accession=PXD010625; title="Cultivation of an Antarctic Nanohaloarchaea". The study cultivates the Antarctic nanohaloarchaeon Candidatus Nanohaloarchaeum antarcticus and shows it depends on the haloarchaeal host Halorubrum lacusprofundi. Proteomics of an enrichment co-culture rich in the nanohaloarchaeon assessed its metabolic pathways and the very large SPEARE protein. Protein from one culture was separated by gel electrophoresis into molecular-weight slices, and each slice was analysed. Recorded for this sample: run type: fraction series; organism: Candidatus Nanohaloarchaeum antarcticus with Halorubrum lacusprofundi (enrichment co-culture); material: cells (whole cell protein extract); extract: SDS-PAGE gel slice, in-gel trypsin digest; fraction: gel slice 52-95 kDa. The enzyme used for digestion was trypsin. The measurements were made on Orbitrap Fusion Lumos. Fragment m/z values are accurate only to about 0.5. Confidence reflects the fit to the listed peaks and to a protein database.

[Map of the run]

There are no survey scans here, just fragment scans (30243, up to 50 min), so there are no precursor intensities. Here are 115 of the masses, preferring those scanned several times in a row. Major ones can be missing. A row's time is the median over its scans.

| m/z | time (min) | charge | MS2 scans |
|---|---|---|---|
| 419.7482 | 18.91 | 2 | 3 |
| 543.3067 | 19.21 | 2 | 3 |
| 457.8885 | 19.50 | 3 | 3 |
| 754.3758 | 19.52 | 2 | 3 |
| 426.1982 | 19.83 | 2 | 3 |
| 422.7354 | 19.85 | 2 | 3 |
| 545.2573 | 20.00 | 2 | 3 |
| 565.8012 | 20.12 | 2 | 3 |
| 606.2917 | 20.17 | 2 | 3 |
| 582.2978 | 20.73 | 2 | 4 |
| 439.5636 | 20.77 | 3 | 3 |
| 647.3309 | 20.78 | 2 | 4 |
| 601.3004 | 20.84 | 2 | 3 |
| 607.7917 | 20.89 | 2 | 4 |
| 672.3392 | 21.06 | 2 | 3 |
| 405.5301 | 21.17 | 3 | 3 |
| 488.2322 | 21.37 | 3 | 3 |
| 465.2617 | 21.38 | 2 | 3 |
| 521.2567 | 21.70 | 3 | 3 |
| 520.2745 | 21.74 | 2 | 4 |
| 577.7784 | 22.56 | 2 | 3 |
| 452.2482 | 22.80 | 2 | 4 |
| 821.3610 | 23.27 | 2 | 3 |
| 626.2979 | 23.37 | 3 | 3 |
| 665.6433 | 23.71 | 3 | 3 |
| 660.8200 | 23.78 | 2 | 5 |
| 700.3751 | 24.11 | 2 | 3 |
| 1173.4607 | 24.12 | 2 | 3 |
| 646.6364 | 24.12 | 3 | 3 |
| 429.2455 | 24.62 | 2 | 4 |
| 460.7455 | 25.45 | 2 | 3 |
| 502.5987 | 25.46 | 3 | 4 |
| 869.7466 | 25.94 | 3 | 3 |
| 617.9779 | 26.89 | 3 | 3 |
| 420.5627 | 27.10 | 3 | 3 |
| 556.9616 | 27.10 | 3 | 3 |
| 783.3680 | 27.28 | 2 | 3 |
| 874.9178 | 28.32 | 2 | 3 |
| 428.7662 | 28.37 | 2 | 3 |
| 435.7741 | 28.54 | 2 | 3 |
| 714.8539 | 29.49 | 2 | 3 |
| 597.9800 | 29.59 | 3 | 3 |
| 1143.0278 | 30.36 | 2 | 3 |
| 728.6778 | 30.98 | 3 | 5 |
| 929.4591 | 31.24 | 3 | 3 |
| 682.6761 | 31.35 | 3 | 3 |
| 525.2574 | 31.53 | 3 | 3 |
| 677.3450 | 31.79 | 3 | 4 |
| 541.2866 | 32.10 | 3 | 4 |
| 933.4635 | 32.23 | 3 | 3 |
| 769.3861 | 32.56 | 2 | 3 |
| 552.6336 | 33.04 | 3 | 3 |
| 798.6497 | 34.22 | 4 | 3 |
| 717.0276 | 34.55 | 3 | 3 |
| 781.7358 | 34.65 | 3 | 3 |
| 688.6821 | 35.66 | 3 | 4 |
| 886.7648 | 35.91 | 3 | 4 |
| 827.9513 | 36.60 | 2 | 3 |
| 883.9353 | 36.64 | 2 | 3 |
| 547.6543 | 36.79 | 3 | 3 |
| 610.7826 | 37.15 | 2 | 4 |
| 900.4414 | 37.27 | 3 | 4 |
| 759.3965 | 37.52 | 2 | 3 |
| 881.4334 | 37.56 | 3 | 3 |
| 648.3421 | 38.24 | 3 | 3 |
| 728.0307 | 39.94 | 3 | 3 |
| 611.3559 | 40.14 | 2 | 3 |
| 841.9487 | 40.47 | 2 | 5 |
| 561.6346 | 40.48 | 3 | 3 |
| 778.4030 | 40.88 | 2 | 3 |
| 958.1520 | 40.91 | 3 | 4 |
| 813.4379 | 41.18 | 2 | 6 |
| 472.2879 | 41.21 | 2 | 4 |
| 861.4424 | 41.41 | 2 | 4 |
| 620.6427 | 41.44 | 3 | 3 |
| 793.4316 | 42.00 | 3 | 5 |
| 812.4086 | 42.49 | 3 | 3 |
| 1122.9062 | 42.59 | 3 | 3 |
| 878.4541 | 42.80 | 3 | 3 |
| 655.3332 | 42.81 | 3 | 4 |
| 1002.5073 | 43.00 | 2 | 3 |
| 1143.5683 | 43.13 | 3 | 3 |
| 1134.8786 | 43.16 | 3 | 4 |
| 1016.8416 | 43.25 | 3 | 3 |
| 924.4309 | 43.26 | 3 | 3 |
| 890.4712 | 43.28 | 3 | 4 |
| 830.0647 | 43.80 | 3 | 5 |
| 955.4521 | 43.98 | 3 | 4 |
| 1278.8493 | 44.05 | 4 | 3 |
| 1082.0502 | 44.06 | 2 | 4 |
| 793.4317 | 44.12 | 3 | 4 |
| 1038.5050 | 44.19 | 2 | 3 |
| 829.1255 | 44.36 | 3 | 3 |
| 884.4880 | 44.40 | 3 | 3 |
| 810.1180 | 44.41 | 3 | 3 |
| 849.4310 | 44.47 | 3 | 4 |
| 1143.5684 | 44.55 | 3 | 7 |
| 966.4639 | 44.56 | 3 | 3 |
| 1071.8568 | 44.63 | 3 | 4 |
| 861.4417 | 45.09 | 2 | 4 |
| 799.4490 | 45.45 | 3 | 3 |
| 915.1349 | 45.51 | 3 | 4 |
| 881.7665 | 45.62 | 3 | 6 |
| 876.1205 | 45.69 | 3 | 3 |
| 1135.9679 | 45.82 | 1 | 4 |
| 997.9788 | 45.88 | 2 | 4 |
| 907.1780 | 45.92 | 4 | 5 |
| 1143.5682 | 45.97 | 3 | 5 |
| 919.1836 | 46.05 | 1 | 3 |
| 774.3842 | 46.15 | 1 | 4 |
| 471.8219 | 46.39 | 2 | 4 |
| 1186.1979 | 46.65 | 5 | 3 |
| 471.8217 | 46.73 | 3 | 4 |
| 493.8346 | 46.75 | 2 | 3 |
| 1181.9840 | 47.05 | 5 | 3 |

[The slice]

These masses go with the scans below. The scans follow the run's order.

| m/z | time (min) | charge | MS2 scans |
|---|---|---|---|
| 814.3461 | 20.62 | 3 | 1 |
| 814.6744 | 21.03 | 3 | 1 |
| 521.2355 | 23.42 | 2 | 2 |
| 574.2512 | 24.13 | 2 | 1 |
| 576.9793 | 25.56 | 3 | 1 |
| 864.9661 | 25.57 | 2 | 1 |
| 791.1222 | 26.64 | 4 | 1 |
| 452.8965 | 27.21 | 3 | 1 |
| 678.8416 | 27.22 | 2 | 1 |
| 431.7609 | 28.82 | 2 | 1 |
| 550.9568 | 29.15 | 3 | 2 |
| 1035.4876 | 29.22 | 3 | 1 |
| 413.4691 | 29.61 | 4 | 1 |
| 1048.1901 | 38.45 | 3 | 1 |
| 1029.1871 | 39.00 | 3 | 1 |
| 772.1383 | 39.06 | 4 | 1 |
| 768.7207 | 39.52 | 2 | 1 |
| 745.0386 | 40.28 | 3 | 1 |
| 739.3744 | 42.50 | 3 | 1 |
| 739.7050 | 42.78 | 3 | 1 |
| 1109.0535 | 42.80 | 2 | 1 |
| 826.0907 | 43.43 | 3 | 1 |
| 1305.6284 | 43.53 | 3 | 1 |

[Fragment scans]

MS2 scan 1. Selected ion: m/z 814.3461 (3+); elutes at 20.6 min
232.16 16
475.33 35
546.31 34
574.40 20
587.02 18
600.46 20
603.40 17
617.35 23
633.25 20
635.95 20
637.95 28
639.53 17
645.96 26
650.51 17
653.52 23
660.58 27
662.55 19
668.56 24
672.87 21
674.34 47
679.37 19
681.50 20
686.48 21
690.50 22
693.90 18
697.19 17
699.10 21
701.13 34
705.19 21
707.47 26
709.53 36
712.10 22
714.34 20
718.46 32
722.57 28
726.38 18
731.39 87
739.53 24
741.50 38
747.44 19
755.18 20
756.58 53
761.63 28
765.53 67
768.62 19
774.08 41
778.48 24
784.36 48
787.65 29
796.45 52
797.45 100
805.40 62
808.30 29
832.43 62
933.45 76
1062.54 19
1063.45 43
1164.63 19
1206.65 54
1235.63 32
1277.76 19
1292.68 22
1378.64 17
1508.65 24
Labelled peaks:
y2 +GR	232.16
y5 +GAD	475.33
y6 +A	546.31
y7 +A	617.35
y8 +G	674.34
y9 +G	731.39
y10 +T	832.43
y11 +T	933.45
y12 +E	1062.54
y14 +GS	1206.65
y15 +A	1277.76
y15²⁺	639.53
y16 +T	1378.64
b7	718.46
b10 +SEE	1063.45
b11 +T	1164.63
b12 +A	1235.63
b13 +G	1292.68
b14²⁺ +S	690.50
b15 +E	1508.65
b15²⁺	755.18
y9-NH3	714.34
b13-H2O²⁺	637.95
b16-H2O²⁺	796.45
b14-H2O²⁺ or y16-NH3²⁺	681.50
b8 or b16²⁺	805.40
Ranked matches:
  MRDGSNGSEETAGSETTGGAAGADGR (99%)

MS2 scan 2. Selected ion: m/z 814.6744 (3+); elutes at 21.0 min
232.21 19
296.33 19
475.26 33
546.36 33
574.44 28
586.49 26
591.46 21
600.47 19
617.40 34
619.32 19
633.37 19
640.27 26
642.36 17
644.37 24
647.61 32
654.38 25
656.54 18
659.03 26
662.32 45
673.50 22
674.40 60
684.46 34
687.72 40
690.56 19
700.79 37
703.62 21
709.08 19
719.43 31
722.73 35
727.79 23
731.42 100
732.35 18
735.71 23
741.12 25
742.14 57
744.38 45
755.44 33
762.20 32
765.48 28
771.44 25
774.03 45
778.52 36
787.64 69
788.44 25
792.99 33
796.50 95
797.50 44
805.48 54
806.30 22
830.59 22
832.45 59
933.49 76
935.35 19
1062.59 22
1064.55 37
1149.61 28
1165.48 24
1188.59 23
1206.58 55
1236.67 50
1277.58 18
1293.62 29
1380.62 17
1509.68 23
Relative to scan 1, the neutral mass is about 0.98 Da heavier. The peaks in common include that scan's y7, y8, y9, y10, y11, y12, y14 and y15.
Labelled peaks:
y2 +GR	232.21
y5 +GAD	475.26
y6 +A	546.36
y7 +A	617.40
y8 +G	674.40
y9 +G	731.42
y10 +T	832.45
y11 +T	933.49
y12 +E	1062.59
y13 +S	1149.61
y14 +G	1206.58
y15 +A	1277.58
y25³⁺	771.44
b6	662.32
b7 +G	719.43
b9 +SE	935.35
b10 +E	1064.55
b11 +T	1165.48
b12 +A	1236.67
b13 +G	1293.62
b13²⁺	647.61
b14 +S	1380.62
b15 +E	1509.68
b15²⁺	755.44
y14-H2O	1188.59
b6-H2O	644.37
y9 M+1	732.35
Ranked matches:
  MRDGSN[+0.9840]GSEETAGSETTGGAAGADGR (90%)

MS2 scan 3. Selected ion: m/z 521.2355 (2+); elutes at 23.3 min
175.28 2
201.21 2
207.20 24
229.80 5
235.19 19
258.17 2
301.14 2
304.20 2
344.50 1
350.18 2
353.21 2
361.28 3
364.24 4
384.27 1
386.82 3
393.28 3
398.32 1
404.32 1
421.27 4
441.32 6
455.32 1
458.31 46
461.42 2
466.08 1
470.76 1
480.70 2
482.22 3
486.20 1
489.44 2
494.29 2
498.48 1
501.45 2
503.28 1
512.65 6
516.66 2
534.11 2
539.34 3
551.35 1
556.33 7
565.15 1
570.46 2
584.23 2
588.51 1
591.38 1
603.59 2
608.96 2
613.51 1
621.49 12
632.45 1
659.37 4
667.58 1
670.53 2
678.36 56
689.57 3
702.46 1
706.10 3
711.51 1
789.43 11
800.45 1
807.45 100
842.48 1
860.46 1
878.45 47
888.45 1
Labelled peaks:
y3 +GER	361.28
y4 +P	458.31
y4²⁺	229.80
y5 +Y	621.49
y6 +G	678.36
y7 +E	807.45
y8 +A	878.45
b2 +YA	235.19
b3 +E	364.24
b4 +G	421.27
y4-NH3	441.32
y7-H2O	789.43
a2	207.20
a4	393.28
a5	556.33
Ranked matches:
  YAEGYPGER (99%)

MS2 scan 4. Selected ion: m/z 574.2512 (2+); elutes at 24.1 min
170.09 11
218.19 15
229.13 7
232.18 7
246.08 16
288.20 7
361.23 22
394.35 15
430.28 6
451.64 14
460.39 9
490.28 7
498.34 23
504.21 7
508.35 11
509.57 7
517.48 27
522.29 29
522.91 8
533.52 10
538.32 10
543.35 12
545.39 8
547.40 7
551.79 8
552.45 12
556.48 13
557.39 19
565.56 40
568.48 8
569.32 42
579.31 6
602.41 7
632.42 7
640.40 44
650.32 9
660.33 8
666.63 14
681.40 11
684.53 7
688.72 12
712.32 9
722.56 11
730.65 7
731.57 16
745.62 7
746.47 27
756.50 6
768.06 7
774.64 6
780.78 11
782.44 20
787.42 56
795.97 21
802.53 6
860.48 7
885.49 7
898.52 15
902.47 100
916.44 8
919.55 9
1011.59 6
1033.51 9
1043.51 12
Labelled peaks:
y2 +GR	232.18
y4 +HE	498.34
y5 +A	569.32
y6 +A	640.40
y7 +F	787.42
y8 +D	902.47
y9 +M	1033.51
y9²⁺	517.48
b2 +NM	246.08
b5 +DFA	579.31
b6 +A	650.32
b8 +HE	916.44
y8-NH3	885.49
b2-NH3	229.13
b4-H2O	490.28
b6-H2O	632.42
a2	218.19
y3 or b3	361.23
y7²⁺ or b7²⁺	394.35
b4 or y9-H2O²⁺	508.35
parent-H2O²⁺	565.56
Ranked matches:
  NMDFAAHEGR (99%)

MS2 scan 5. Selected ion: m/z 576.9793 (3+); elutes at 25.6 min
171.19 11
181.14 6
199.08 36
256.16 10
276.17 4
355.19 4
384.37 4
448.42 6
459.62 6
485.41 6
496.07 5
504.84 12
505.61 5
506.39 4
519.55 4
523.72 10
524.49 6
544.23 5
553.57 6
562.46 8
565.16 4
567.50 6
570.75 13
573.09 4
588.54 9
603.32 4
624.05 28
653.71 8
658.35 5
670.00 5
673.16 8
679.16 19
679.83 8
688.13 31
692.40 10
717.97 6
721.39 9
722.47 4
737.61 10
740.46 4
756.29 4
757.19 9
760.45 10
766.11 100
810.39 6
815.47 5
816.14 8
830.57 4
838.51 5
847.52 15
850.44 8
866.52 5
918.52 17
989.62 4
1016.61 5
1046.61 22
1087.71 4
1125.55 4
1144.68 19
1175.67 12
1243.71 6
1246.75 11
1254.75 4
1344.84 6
Labelled peaks:
y7	760.45
y8 +S	847.52
y9 +A	918.52
y10 +A	989.62
y11 +G	1046.61
y11²⁺	523.72
y12 +E	1175.67
y12²⁺	588.54
y13 +A	1246.75
y13²⁺	624.05
y14²⁺ +Q	688.13
y15²⁺ +V	737.61
y16²⁺ +G	766.11
y17²⁺ +V	815.47
b2 +VV	199.08
b3 +G	256.16
b4 +V	355.19
b8	740.46
b2-H2O	181.14
a2	171.19
Ranked matches:
  VVGVQAEGAASAGESLKR (99%)

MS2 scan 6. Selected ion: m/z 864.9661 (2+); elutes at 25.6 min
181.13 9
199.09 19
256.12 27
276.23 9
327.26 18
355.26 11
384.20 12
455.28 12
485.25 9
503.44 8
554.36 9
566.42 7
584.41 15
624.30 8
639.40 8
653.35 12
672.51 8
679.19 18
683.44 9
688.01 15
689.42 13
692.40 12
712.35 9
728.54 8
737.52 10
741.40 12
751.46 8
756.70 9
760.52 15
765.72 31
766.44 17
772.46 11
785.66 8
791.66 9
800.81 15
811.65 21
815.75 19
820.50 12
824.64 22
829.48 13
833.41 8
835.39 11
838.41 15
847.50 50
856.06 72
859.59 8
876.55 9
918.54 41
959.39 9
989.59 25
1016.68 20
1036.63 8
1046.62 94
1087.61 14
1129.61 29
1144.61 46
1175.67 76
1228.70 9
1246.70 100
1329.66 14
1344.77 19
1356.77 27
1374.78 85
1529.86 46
The same neutral mass as scan 5, at another charge and at about the same time. Shared peaks include that scan's y11, y12, y13, y13²⁺, y14²⁺, y15²⁺, y16²⁺ and y17²⁺.
Labelled peaks:
y4	503.44
y6 +GE	689.42
y7 +A	760.52
y8 +S	847.50
y9 +A	918.54
y10 +A	989.59
y11 +G	1046.62
y12 +E	1175.67
y13 +A	1246.70
y13²⁺	624.30
y14 +Q	1374.78
y14²⁺	688.01
y15²⁺ +V	737.52
y16²⁺ +G	765.72
y17²⁺ +V	815.75
b2 +VV	199.09
b3 +G	256.12
b4 +V	355.26
b6 +QA	554.36
b7 +E	683.44
y6-NH3	672.51
y8-H2O	829.48
y13-H2O	1228.70
y14-H2O	1356.77
y15-H2O²⁺	728.54
b2-H2O	181.13
a4	327.26
a5	455.28
parent-H2O²⁺	856.06
Ranked matches:
  VVGVQAEGAASAGESLKR (99%)

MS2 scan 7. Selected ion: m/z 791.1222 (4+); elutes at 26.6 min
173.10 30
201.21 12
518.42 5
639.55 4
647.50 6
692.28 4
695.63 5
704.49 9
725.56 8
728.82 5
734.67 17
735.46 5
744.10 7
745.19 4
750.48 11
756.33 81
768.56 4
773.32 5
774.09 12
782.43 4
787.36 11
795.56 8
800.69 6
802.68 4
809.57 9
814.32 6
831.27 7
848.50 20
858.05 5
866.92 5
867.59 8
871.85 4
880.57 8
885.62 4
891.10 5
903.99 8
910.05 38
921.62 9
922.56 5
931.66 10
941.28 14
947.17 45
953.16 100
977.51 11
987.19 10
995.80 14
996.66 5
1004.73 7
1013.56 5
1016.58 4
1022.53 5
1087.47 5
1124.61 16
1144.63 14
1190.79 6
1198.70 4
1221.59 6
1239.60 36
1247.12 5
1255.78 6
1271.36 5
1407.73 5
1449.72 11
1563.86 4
Labelled peaks:
y5	518.42
y6 +E	647.50
y8 +NS	848.50
y9 +E	977.51
y10 +F	1124.61
y11 +D	1239.60
y13 +PI	1449.72
y13²⁺	725.56
y14 +N	1563.86
y14²⁺	782.43
b2 +TV	201.21
b14²⁺	750.48
y11-H2O	1221.59
b18-H2O²⁺	953.16
a2	173.10
Ranked matches:
  TVEGETGSSTMPH[+57.0215]KVNPIDFENSEGNLSK (20%)
  TVEGETGSSTM[+57.0215]PHKVNPIDFENSEGNLSK (10%)

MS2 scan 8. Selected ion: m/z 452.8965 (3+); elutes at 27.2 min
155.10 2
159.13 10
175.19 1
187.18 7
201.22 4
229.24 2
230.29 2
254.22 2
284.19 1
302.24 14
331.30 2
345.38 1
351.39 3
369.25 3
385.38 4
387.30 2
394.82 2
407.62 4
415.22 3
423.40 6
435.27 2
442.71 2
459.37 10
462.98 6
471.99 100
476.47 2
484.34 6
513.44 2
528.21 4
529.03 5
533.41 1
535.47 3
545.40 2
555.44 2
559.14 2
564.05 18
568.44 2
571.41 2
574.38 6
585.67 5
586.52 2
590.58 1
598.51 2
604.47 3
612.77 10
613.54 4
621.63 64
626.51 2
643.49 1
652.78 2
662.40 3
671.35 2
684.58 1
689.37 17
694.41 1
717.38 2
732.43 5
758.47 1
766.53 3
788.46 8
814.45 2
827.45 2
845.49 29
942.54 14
Labelled peaks:
y4	459.37
y4²⁺	230.29
y5 +D	574.38
y6 +D	689.37
y7 +V	788.46
y8 +G	845.49
y8²⁺	423.40
y9 +P	942.54
y9²⁺	471.99
y12²⁺ +ADL	621.63
b3 +DAD	302.24
b4 +L	415.22
a2	159.13
y12-NH3²⁺ or y12-H2O²⁺	612.77
Ranked matches:
  DADLPGVDDVRGK (99%)

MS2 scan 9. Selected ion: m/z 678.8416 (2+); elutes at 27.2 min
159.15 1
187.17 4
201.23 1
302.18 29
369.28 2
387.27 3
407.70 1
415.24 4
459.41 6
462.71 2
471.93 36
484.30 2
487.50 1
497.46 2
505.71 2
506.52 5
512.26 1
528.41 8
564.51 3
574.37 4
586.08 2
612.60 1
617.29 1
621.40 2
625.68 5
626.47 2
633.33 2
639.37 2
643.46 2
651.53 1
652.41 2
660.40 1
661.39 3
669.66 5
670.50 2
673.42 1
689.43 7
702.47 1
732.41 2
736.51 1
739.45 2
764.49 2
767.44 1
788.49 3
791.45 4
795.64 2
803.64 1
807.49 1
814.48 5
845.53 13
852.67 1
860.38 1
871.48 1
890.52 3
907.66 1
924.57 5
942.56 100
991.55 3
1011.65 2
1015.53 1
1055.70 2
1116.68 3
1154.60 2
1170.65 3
Same neutral mass as scan 8, at another charge and at about the same time. Shared peaks include that scan's y4, y5, y6, y7, y8, y9, y9²⁺ and y12²⁺.
Labelled peaks:
y4	459.41
y5 +D	574.37
y6 +D	689.43
y7 +V	788.49
y8 +G	845.53
y9 +P	942.56
y9²⁺	471.93
y10 +L	1055.70
y10²⁺	528.41
y11 +D	1170.65
y11²⁺	586.08
y12²⁺ +A	621.40
b3 +DAD	302.18
b4 +L	415.24
y9-H2O	924.57
a4	387.27
a5	484.30
Ranked matches:
  DADLPGVDDVRGK (99%)

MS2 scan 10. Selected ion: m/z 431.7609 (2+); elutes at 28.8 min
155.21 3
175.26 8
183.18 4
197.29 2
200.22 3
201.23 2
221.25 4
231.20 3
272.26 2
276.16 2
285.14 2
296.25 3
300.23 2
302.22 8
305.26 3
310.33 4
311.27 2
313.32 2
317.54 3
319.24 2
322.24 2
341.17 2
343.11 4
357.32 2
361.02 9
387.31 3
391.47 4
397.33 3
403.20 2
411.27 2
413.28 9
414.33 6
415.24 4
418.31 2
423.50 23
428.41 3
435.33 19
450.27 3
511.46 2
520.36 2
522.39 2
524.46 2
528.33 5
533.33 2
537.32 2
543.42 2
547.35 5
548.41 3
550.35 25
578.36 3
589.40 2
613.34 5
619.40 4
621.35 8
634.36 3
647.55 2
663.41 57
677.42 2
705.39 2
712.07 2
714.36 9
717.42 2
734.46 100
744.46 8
Labelled peaks:
y1 +R	175.26
y2 +F	322.24
y3 +L	435.33
y4 +D	550.35
y5 +I	663.41
y6 +A	734.46
b2 +KA	200.22
b3 +I	313.32
y3-NH3	418.31
y4-NH3	533.33
y6-NH3	717.42
b2-NH3	183.18
b3-NH3	296.25
b4-NH3	411.27
Ranked matches:
  KAIDLFR (99%)

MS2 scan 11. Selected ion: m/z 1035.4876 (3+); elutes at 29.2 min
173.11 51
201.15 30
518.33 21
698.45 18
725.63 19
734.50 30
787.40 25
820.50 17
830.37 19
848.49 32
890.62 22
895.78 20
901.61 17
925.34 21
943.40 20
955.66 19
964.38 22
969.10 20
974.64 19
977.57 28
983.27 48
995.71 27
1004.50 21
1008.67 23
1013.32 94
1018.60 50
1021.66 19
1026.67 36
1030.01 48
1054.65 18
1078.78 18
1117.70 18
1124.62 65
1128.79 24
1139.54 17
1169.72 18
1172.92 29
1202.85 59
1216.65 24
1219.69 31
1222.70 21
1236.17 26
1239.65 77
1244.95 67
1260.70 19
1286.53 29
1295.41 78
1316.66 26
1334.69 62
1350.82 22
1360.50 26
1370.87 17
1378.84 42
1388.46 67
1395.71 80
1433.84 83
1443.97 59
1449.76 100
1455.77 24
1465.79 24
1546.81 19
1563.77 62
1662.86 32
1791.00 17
Labelled peaks:
y5	518.33
y7 +SE	734.50
y8 +N	848.49
y9 +E	977.57
y10 +F	1124.62
y11 +D	1239.65
y13 +PI	1449.76
y13²⁺	725.63
y14 +N	1563.77
y15 +V	1662.86
y16 +K	1791.00
y17²⁺ +H	964.38
y18²⁺ +P	1013.32
y19²⁺ +M	1078.78
y21²⁺ +ST	1172.92
y23²⁺ +GS	1244.95
y24²⁺ +T	1295.41
y26²⁺ +GE	1388.46
y27³⁺ +E	969.10
b2 +TV	201.15
y12-H2O	1334.69
y14-NH3	1546.81
y17-H2O²⁺	955.66
y25-H2O²⁺	1350.82
b26-H2O²⁺	1370.87
a2	173.11
b9-H2O or y23³⁺	830.37
Ranked matches:
  TVEGETGSSTMPHKVNPIDFENSEGNLSK (99%)

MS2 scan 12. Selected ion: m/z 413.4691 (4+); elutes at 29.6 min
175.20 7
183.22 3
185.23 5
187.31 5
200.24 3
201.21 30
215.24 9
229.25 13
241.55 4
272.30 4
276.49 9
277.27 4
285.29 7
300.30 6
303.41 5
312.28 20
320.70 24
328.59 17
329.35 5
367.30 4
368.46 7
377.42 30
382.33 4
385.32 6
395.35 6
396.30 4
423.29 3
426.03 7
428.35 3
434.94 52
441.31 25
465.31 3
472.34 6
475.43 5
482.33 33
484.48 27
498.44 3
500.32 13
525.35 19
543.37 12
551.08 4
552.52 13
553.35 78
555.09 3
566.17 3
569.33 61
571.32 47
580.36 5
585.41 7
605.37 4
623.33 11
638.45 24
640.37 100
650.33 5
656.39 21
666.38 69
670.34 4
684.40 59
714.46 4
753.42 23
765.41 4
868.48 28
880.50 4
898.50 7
Labelled peaks:
y1 +R	175.20
y2 +H	312.28
y3 +E	441.31
y4 +Q	569.33
y5 +A	640.37
y5²⁺	320.70
y6 +L	753.42
y6²⁺	377.42
y7 +D	868.48
y7²⁺	434.94
y8²⁺ +V	484.48
b2 +EV	229.25
b3 +R	385.32
b4 +D	500.32
b5 +A	571.32
b6 +L	684.40
b8 +VD	898.50
y3-H2O	423.29
y5-NH3	623.33
b3-H2O	367.30
b4-H2O	482.33
b5-H2O	553.35
b6-H2O	666.38
b8-H2O	880.50
a2	201.21
a4	472.34
a5	543.37
a6	656.39
Ranked matches:
  EVRDALVDLAQEHR (99%)

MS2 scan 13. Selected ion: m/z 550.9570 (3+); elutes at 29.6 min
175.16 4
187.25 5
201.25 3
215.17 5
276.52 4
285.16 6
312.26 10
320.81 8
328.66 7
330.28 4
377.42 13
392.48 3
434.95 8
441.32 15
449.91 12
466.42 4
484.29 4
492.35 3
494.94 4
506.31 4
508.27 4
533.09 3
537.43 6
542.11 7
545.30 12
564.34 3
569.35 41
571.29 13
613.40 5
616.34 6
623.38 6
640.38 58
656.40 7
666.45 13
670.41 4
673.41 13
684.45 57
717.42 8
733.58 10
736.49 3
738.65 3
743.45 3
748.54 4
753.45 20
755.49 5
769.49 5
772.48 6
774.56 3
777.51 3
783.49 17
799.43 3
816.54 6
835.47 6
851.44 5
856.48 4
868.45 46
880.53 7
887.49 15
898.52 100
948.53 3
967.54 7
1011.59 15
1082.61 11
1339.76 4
Same neutral mass as scan 12, in a different charge state and at about the same time. The peaks in common include scan 12's y4, y5, y5²⁺, y6, y6²⁺, y7, y7²⁺ and y8²⁺.
Labelled peaks:
y1 +R	175.16
y2 +H	312.26
y3 +E	441.32
y4 +Q	569.35
y4²⁺	285.16
y5 +A	640.38
y5²⁺	320.81
y6 +L	753.45
y6²⁺	377.42
y7 +D	868.45
y7²⁺	434.95
y8 +V	967.54
y8²⁺	484.29
b5	571.29
b6 +L	684.45
b7 +V	783.49
b7²⁺	392.48
b8 +D	898.52
b8²⁺	449.91
b9 +L	1011.59
b9²⁺	506.31
b10 +A	1082.61
b12 +QE	1339.76
b12²⁺	670.41
y5-NH3	623.38
y6-NH3	736.49
y7-NH3	851.44
b6-H2O	666.45
b8-H2O	880.53
a2	201.25
a6	656.40
parent-H2O³⁺	545.30
Ranked matches:
  EVRDALVDLAQEHR (99%)

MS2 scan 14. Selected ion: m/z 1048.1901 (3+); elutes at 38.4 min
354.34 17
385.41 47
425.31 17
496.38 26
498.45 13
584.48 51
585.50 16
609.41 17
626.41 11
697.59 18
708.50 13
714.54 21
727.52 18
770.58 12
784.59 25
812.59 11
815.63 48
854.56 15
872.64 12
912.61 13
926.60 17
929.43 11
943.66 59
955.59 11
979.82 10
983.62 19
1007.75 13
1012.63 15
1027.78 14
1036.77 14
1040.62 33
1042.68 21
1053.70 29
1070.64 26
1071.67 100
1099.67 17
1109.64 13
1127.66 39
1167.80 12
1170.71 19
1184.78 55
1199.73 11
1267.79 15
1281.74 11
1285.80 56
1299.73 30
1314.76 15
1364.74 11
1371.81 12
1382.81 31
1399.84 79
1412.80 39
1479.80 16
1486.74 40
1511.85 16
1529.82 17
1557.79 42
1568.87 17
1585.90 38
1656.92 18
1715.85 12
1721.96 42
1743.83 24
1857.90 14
Labelled peaks: -
Ranked matches: no reliable match

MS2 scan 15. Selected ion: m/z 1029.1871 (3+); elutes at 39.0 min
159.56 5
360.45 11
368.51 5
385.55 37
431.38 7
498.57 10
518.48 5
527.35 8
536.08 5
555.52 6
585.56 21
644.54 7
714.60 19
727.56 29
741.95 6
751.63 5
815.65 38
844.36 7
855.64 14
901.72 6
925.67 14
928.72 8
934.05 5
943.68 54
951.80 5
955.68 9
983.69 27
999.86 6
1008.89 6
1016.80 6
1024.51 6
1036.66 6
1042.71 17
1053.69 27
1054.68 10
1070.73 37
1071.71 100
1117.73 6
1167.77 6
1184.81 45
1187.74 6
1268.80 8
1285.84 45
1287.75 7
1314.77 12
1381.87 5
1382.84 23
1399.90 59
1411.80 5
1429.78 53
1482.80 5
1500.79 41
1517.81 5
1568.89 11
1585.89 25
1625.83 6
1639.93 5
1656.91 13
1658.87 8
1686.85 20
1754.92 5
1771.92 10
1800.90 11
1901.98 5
Labelled peaks:
y3 +PLR	385.55
y4 +L	498.57
y5 +S	585.56
y6 +E	714.60
y7 +T	815.65
y8 +Q	943.68
y9 +Q	1071.71
y10 +L	1184.81
y11 +T	1285.84
y12 +N	1399.90
y13 +W	1585.89
y14 +A	1656.91
y15 +D	1771.92
y17²⁺ +PF	1008.89
b5	555.52
b7 +GD	727.56
b8 +Q	855.64
b9 +Q	983.69
b10 +S	1070.73
b10²⁺	536.08
b12 +PF	1314.77
b13 +D	1429.78
b14 +A	1500.79
b15 +W	1686.85
b15²⁺	844.36
b16 +N	1800.90
b17 +T	1901.98
y8-H2O	925.67
y11-NH3	1268.80
y12-H2O	1381.87
y12-NH3	1382.84
y13-NH3	1568.89
y14-NH3	1639.93
y15-NH3	1754.92
b13-H2O	1411.80
b14-H2O	1482.80
b14-H2O²⁺	741.95
a9	955.68
a10	1042.71
y9-H2O or b10-NH3	1053.69
Ranked matches:
  GLRDLGDQQSPFDAWNTLQQTESLPLR (99%)

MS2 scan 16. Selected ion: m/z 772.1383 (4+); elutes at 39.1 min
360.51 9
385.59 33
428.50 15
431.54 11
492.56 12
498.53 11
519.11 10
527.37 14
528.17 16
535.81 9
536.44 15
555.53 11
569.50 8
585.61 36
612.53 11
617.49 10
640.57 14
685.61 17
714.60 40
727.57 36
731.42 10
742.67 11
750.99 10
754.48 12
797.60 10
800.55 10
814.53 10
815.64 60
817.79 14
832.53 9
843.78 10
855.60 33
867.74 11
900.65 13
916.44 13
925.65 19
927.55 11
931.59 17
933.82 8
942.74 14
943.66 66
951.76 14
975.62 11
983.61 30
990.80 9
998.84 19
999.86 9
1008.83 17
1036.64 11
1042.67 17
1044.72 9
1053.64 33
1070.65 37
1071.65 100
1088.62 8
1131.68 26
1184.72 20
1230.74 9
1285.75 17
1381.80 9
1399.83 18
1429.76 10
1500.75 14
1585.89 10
Same neutral mass as scan 15, at another charge and at about the same time. Shared peaks include scan 15's y6, y7, y8, y9, y10, y11, y13 and y17²⁺.
Labelled peaks:
y3 +PLR	385.59
y4 +L	498.53
y5 +S	585.61
y6 +E	714.60
y7 +T	815.64
y8 +Q	943.66
y9 +Q	1071.65
y10 +L	1184.72
y11 +T	1285.75
y13 +WN	1585.89
y17²⁺	1008.83
b5	555.53
b6 +G	612.53
b7 +D	727.57
b8 +Q	855.60
b8²⁺	428.50
b9 +Q	983.61
b9²⁺	492.56
b10 +S	1070.65
b10²⁺	535.81
b13 +PFD	1429.76
b14 +A	1500.75
b14²⁺	750.99
y7-H2O	797.60
y8-H2O	925.65
y12-H2O	1381.80
b17-H2O²⁺	942.74
a10	1042.67
b10-NH3 or y9-H2O	1053.64
y12 or b25²⁺	1399.83
Ranked matches:
  GLRDLGDQQSPFDAWNTLQQTESLPLR (99%)

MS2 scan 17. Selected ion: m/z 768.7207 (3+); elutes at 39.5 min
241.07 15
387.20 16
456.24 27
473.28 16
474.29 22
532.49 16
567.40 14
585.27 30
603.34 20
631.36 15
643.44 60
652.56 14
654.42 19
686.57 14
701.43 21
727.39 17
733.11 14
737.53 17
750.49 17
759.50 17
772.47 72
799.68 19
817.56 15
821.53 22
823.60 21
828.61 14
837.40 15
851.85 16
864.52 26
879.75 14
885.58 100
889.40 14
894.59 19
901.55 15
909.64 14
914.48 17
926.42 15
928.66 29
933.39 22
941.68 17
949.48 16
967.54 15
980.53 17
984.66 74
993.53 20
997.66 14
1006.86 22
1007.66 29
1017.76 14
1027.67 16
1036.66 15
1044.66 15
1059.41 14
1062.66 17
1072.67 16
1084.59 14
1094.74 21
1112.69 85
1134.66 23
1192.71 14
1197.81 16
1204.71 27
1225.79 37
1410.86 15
Labelled peaks:
y4	473.28
y6 +GL	643.44
y7 +E	772.47
y8 +L	885.58
y9 +V	984.66
y10 +Q	1112.69
y11 +I	1225.79
y13 +GQ	1410.86
y16²⁺ +YGA	851.85
b3 +[+42.0106]-SEQ	387.20
b4 +S	474.29
b5 +E	603.34
b11	1192.71
b18²⁺	980.53
y10-H2O	1094.74
b2-H2O	241.07
b5-H2O	585.27
b9-H2O	933.39
b13-H2O²⁺	701.43
b4-H2O or y4-NH3	456.24
Ranked matches:
  [+42.0106]-SEQSEYGAGQIQVLEGLQAVR (99%)

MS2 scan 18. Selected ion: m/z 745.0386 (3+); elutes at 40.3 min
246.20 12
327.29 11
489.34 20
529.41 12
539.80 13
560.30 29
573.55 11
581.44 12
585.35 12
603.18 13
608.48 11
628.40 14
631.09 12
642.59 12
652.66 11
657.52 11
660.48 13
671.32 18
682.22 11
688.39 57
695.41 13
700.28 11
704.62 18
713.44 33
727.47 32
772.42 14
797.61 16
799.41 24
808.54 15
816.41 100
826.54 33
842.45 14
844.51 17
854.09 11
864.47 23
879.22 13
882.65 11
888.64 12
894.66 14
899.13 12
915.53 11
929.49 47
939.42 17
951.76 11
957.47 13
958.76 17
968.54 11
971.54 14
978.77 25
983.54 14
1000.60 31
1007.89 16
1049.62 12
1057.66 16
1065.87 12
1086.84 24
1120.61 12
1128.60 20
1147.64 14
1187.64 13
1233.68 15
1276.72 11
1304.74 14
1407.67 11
Labelled peaks:
y2 +AR	246.20
y4 +NE	489.34
y5 +A	560.30
y6 +Q	688.39
y7 +Q	816.41
y8 +L	929.49
y9 +A	1000.60
y10 +M[+15.9949]	1147.64
y11 +E	1276.72
y12 +M	1407.67
y12²⁺	704.62
b6	585.35
b7 +Q	713.44
b8 +I	826.54
b9 +M	957.47
b11 +EM[+15.9949]	1233.68
b12 +A	1304.74
y7-NH3	799.41
y9-NH3	983.54
b8-H2O	808.54
b11-H2O²⁺	608.48
a4	327.29
b7-H2O or y12-H2O²⁺	695.41
Ranked matches:
  IAGITEQIMEM[+15.9949]ALQQANEAR (98%)

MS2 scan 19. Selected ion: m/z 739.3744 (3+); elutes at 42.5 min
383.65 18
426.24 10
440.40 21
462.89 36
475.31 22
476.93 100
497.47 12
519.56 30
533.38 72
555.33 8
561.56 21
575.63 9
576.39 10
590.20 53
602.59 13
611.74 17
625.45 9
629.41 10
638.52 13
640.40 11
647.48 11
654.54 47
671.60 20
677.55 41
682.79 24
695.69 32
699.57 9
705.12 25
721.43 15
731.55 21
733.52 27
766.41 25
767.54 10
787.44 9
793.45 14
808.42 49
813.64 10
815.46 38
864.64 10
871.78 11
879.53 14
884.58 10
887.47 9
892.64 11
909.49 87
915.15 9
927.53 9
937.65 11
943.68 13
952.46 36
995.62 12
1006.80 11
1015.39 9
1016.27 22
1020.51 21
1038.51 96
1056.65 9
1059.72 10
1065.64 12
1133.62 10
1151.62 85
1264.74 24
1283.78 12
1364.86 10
Labelled peaks: -
Ranked matches: unidentified

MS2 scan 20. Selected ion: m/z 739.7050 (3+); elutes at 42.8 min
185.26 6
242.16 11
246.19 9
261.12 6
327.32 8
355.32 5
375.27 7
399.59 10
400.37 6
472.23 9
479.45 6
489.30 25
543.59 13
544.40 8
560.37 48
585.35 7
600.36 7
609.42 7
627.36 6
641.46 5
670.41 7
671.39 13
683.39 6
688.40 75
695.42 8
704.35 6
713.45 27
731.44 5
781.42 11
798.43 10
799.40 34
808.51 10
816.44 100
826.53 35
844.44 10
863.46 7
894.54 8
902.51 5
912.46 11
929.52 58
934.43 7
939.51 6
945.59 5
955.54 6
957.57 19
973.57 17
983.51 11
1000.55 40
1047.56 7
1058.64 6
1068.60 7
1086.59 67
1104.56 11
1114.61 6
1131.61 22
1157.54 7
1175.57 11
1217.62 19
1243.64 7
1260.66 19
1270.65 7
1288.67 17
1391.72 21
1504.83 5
Compared with scan 18, the neutral mass is about 16.00 Da lighter. Recurring here: that scan's b9, y2, y4, y5, y6, y7, y8 and y9. Shifted by that mass: scan 18's b11 to 1217.62, b12 to 1288.67, y10 to 1131.61, y11 to 1260.66, y12 to 1391.72.
Labelled peaks:
y2 +AR	246.19
y3 +E	375.27
y4 +N	489.30
y5 +A	560.37
y6 +Q	688.40
y7 +Q	816.44
y8 +L	929.52
y9 +A	1000.55
y10 +M	1131.61
y11 +E	1260.66
y12 +M	1391.72
y13 +I	1504.83
b2 +IA	185.26
b3 +G	242.16
b4 +I	355.32
b6 +TE	585.35
b7 +Q	713.45
b8 +I	826.53
b9 +M	957.57
b10 +E	1086.59
b11 +M	1217.62
b11²⁺	609.42
b12 +A	1288.67
y4-NH3	472.23
y6-H2O	670.41
y6-NH3	671.39
y7-H2O	798.43
y7-NH3	799.40
y8-NH3	912.46
y9-NH3	983.51
y10-NH3	1114.61
y11-NH3	1243.64
b7-H2O	695.42
b8-H2O	808.51
b9-H2O	939.51
b10-H2O	1068.60
b11-H2O²⁺	600.36
b12-H2O	1270.65
a4	327.32
Ranked matches:
  IAGITEQIMEMALQQANEAR (99%)

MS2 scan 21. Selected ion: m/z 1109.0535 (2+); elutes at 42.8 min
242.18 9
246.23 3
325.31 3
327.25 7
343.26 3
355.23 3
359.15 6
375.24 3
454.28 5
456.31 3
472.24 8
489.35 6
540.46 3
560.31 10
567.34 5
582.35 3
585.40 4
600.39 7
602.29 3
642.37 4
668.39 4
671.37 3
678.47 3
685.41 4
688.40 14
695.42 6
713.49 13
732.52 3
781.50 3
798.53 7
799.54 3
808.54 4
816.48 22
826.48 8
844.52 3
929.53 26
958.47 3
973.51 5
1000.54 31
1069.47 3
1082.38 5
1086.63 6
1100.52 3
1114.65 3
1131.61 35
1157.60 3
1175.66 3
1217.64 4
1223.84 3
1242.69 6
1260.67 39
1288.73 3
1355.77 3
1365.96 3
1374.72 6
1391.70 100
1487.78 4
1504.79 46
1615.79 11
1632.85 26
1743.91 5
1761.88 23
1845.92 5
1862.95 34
Same neutral mass as scan 20, at another charge and at about the same time. The peaks in common include that scan's y6, y7, y8, y9, y10, y11, y12 and y13.
Labelled peaks:
y2 +AR	246.23
y3 +E	375.24
y4 +N	489.35
y5 +A	560.31
y6 +Q	688.40
y7 +Q	816.48
y8 +L	929.53
y9 +A	1000.54
y10 +M	1131.61
y11 +E	1260.67
y12 +M	1391.70
y13 +I	1504.79
y14 +Q	1632.85
y15 +E	1761.88
y16 +T	1862.95
b3 +IAG	242.18
b4 +I	355.23
b5 +T	456.31
b6 +E	585.40
b7 +Q	713.49
b8 +I	826.48
b10 +ME	1086.63
b11 +M	1217.64
b12 +A	1288.73
y4-NH3	472.24
y6-NH3	671.37
y10-NH3	1114.65
y11-H2O	1242.69
y12-NH3	1374.72
y13-NH3	1487.78
y14-NH3	1615.79
y15-H2O	1743.91
y16-NH3	1845.92
b6-H2O	567.34
b7-H2O	695.42
b8-H2O	808.54
a4	327.25
a7	685.41
Ranked matches:
  IAGITEQIMEMALQQANEAR (99%)

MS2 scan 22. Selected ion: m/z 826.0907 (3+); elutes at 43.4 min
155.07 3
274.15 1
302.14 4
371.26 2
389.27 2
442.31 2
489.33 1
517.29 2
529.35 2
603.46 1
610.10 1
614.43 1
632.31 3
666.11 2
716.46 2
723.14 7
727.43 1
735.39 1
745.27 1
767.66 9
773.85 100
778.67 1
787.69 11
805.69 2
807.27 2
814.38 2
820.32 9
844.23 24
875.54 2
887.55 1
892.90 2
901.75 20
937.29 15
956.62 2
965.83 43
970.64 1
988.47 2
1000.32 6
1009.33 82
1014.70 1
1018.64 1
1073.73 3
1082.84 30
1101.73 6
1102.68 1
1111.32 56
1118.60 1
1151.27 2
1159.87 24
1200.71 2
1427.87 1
Labelled peaks:
y13²⁺	723.14
y14²⁺ +E	787.69
y15²⁺ +L	844.23
y16²⁺ +D	901.75
y17²⁺ +A	937.29
y18²⁺ +G	965.83
y19²⁺ +S	1009.33
y20²⁺ +F	1082.84
y21²⁺ +G	1111.32
y22²⁺ +P	1159.87
y22³⁺	773.85
y10-NH3	1101.73
y11-NH3	1200.71
y22-H2O³⁺	767.66
parent-H2O³⁺	820.32
y10-NH3 M+1	1102.68
Ranked matches:
  GTPGFSGADLENLVNEAALFAARR (99%)

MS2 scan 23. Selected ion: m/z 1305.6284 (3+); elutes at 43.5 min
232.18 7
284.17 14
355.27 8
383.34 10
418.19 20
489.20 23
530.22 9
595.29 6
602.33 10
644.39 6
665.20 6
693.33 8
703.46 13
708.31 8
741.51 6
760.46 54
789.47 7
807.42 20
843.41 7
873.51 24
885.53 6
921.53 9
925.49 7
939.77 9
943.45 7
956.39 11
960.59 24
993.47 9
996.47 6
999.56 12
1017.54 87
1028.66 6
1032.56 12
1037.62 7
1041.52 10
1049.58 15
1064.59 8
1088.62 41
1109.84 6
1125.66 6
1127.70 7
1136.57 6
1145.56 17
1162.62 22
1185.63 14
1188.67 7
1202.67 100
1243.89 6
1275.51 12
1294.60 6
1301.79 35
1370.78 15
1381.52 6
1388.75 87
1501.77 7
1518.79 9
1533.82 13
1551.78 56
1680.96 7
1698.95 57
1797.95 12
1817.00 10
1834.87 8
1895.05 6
Labelled peaks:
y2 +GR	232.18
y4 +GE	418.19
y5 +A	489.20
y6 +L	602.33
y7 +T	703.46
y8 +G	760.46
y9 +L	873.51
y10 +S	960.59
y11 +G	1017.54
y12 +A	1088.62
y13 +N	1202.67
y14 +V	1301.79
y15 +S	1388.75
y16 +Y	1551.78
y17 +F	1698.95
y18 +V	1797.95
b6	595.29
b7 +L	708.31
b8 +V	807.42
b9 +N	921.53
b10 +Q	1049.58
b11 +I	1162.62
b14 +LNE	1518.79
b18	1834.87
y10-NH3	943.45
y11-H2O	999.56
y13-NH3	1185.63
y15-H2O	1370.78
y16-H2O	1533.82
y17-H2O	1680.96
y19-H2O	1895.05
b8-H2O	789.47
b11-NH3	1145.56
b14-NH3	1501.77
Ranked matches:
  YAGSTDLVNQILNEGDGSPADVFYSVNAGSLGTLAGEGR (99%)

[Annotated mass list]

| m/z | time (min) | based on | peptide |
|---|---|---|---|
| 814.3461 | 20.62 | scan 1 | MRDGSNGSEETAGSETTGGAAGADGR |
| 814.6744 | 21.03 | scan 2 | MRDGSN[+0.9840]GSEETAGSETTGGAAGADGR |
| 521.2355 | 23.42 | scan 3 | YAEGYPGER |
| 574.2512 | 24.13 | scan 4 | NMDFAAHEGR |
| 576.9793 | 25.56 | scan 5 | VVGVQAEGAASAGESLKR |
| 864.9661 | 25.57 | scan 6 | VVGVQAEGAASAGESLKR |
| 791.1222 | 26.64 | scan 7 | TVEGETGSSTMPH[+57.0215]KVNPIDFENSEGNLSK (only a guess) |
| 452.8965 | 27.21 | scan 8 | DADLPGVDDVRGK |
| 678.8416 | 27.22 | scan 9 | DADLPGVDDVRGK |
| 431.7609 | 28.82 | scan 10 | KAIDLFR |
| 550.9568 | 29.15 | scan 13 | EVRDALVDLAQEHR |
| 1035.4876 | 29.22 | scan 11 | TVEGETGSSTMPHKVNPIDFENSEGNLSK |
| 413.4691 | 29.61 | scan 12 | EVRDALVDLAQEHR |
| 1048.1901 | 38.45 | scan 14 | unassigned |
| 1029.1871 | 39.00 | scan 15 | GLRDLGDQQSPFDAWNTLQQTESLPLR |
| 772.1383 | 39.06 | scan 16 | GLRDLGDQQSPFDAWNTLQQTESLPLR |
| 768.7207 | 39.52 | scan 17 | [+42.0106]-SEQSEYGAGQIQVLEGLQAVR |
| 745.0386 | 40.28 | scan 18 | IAGITEQIMEM[+15.9949]ALQQANEAR |
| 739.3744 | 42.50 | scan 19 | unassigned |
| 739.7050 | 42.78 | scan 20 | IAGITEQIMEMALQQANEAR |
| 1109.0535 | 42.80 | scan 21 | IAGITEQIMEMALQQANEAR |
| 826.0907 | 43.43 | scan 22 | GTPGFSGADLENLVNEAALFAARR |
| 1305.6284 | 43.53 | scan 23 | YAGSTDLVNQILNEGDGSPADVFYSVNAGSLGTLAGEGR |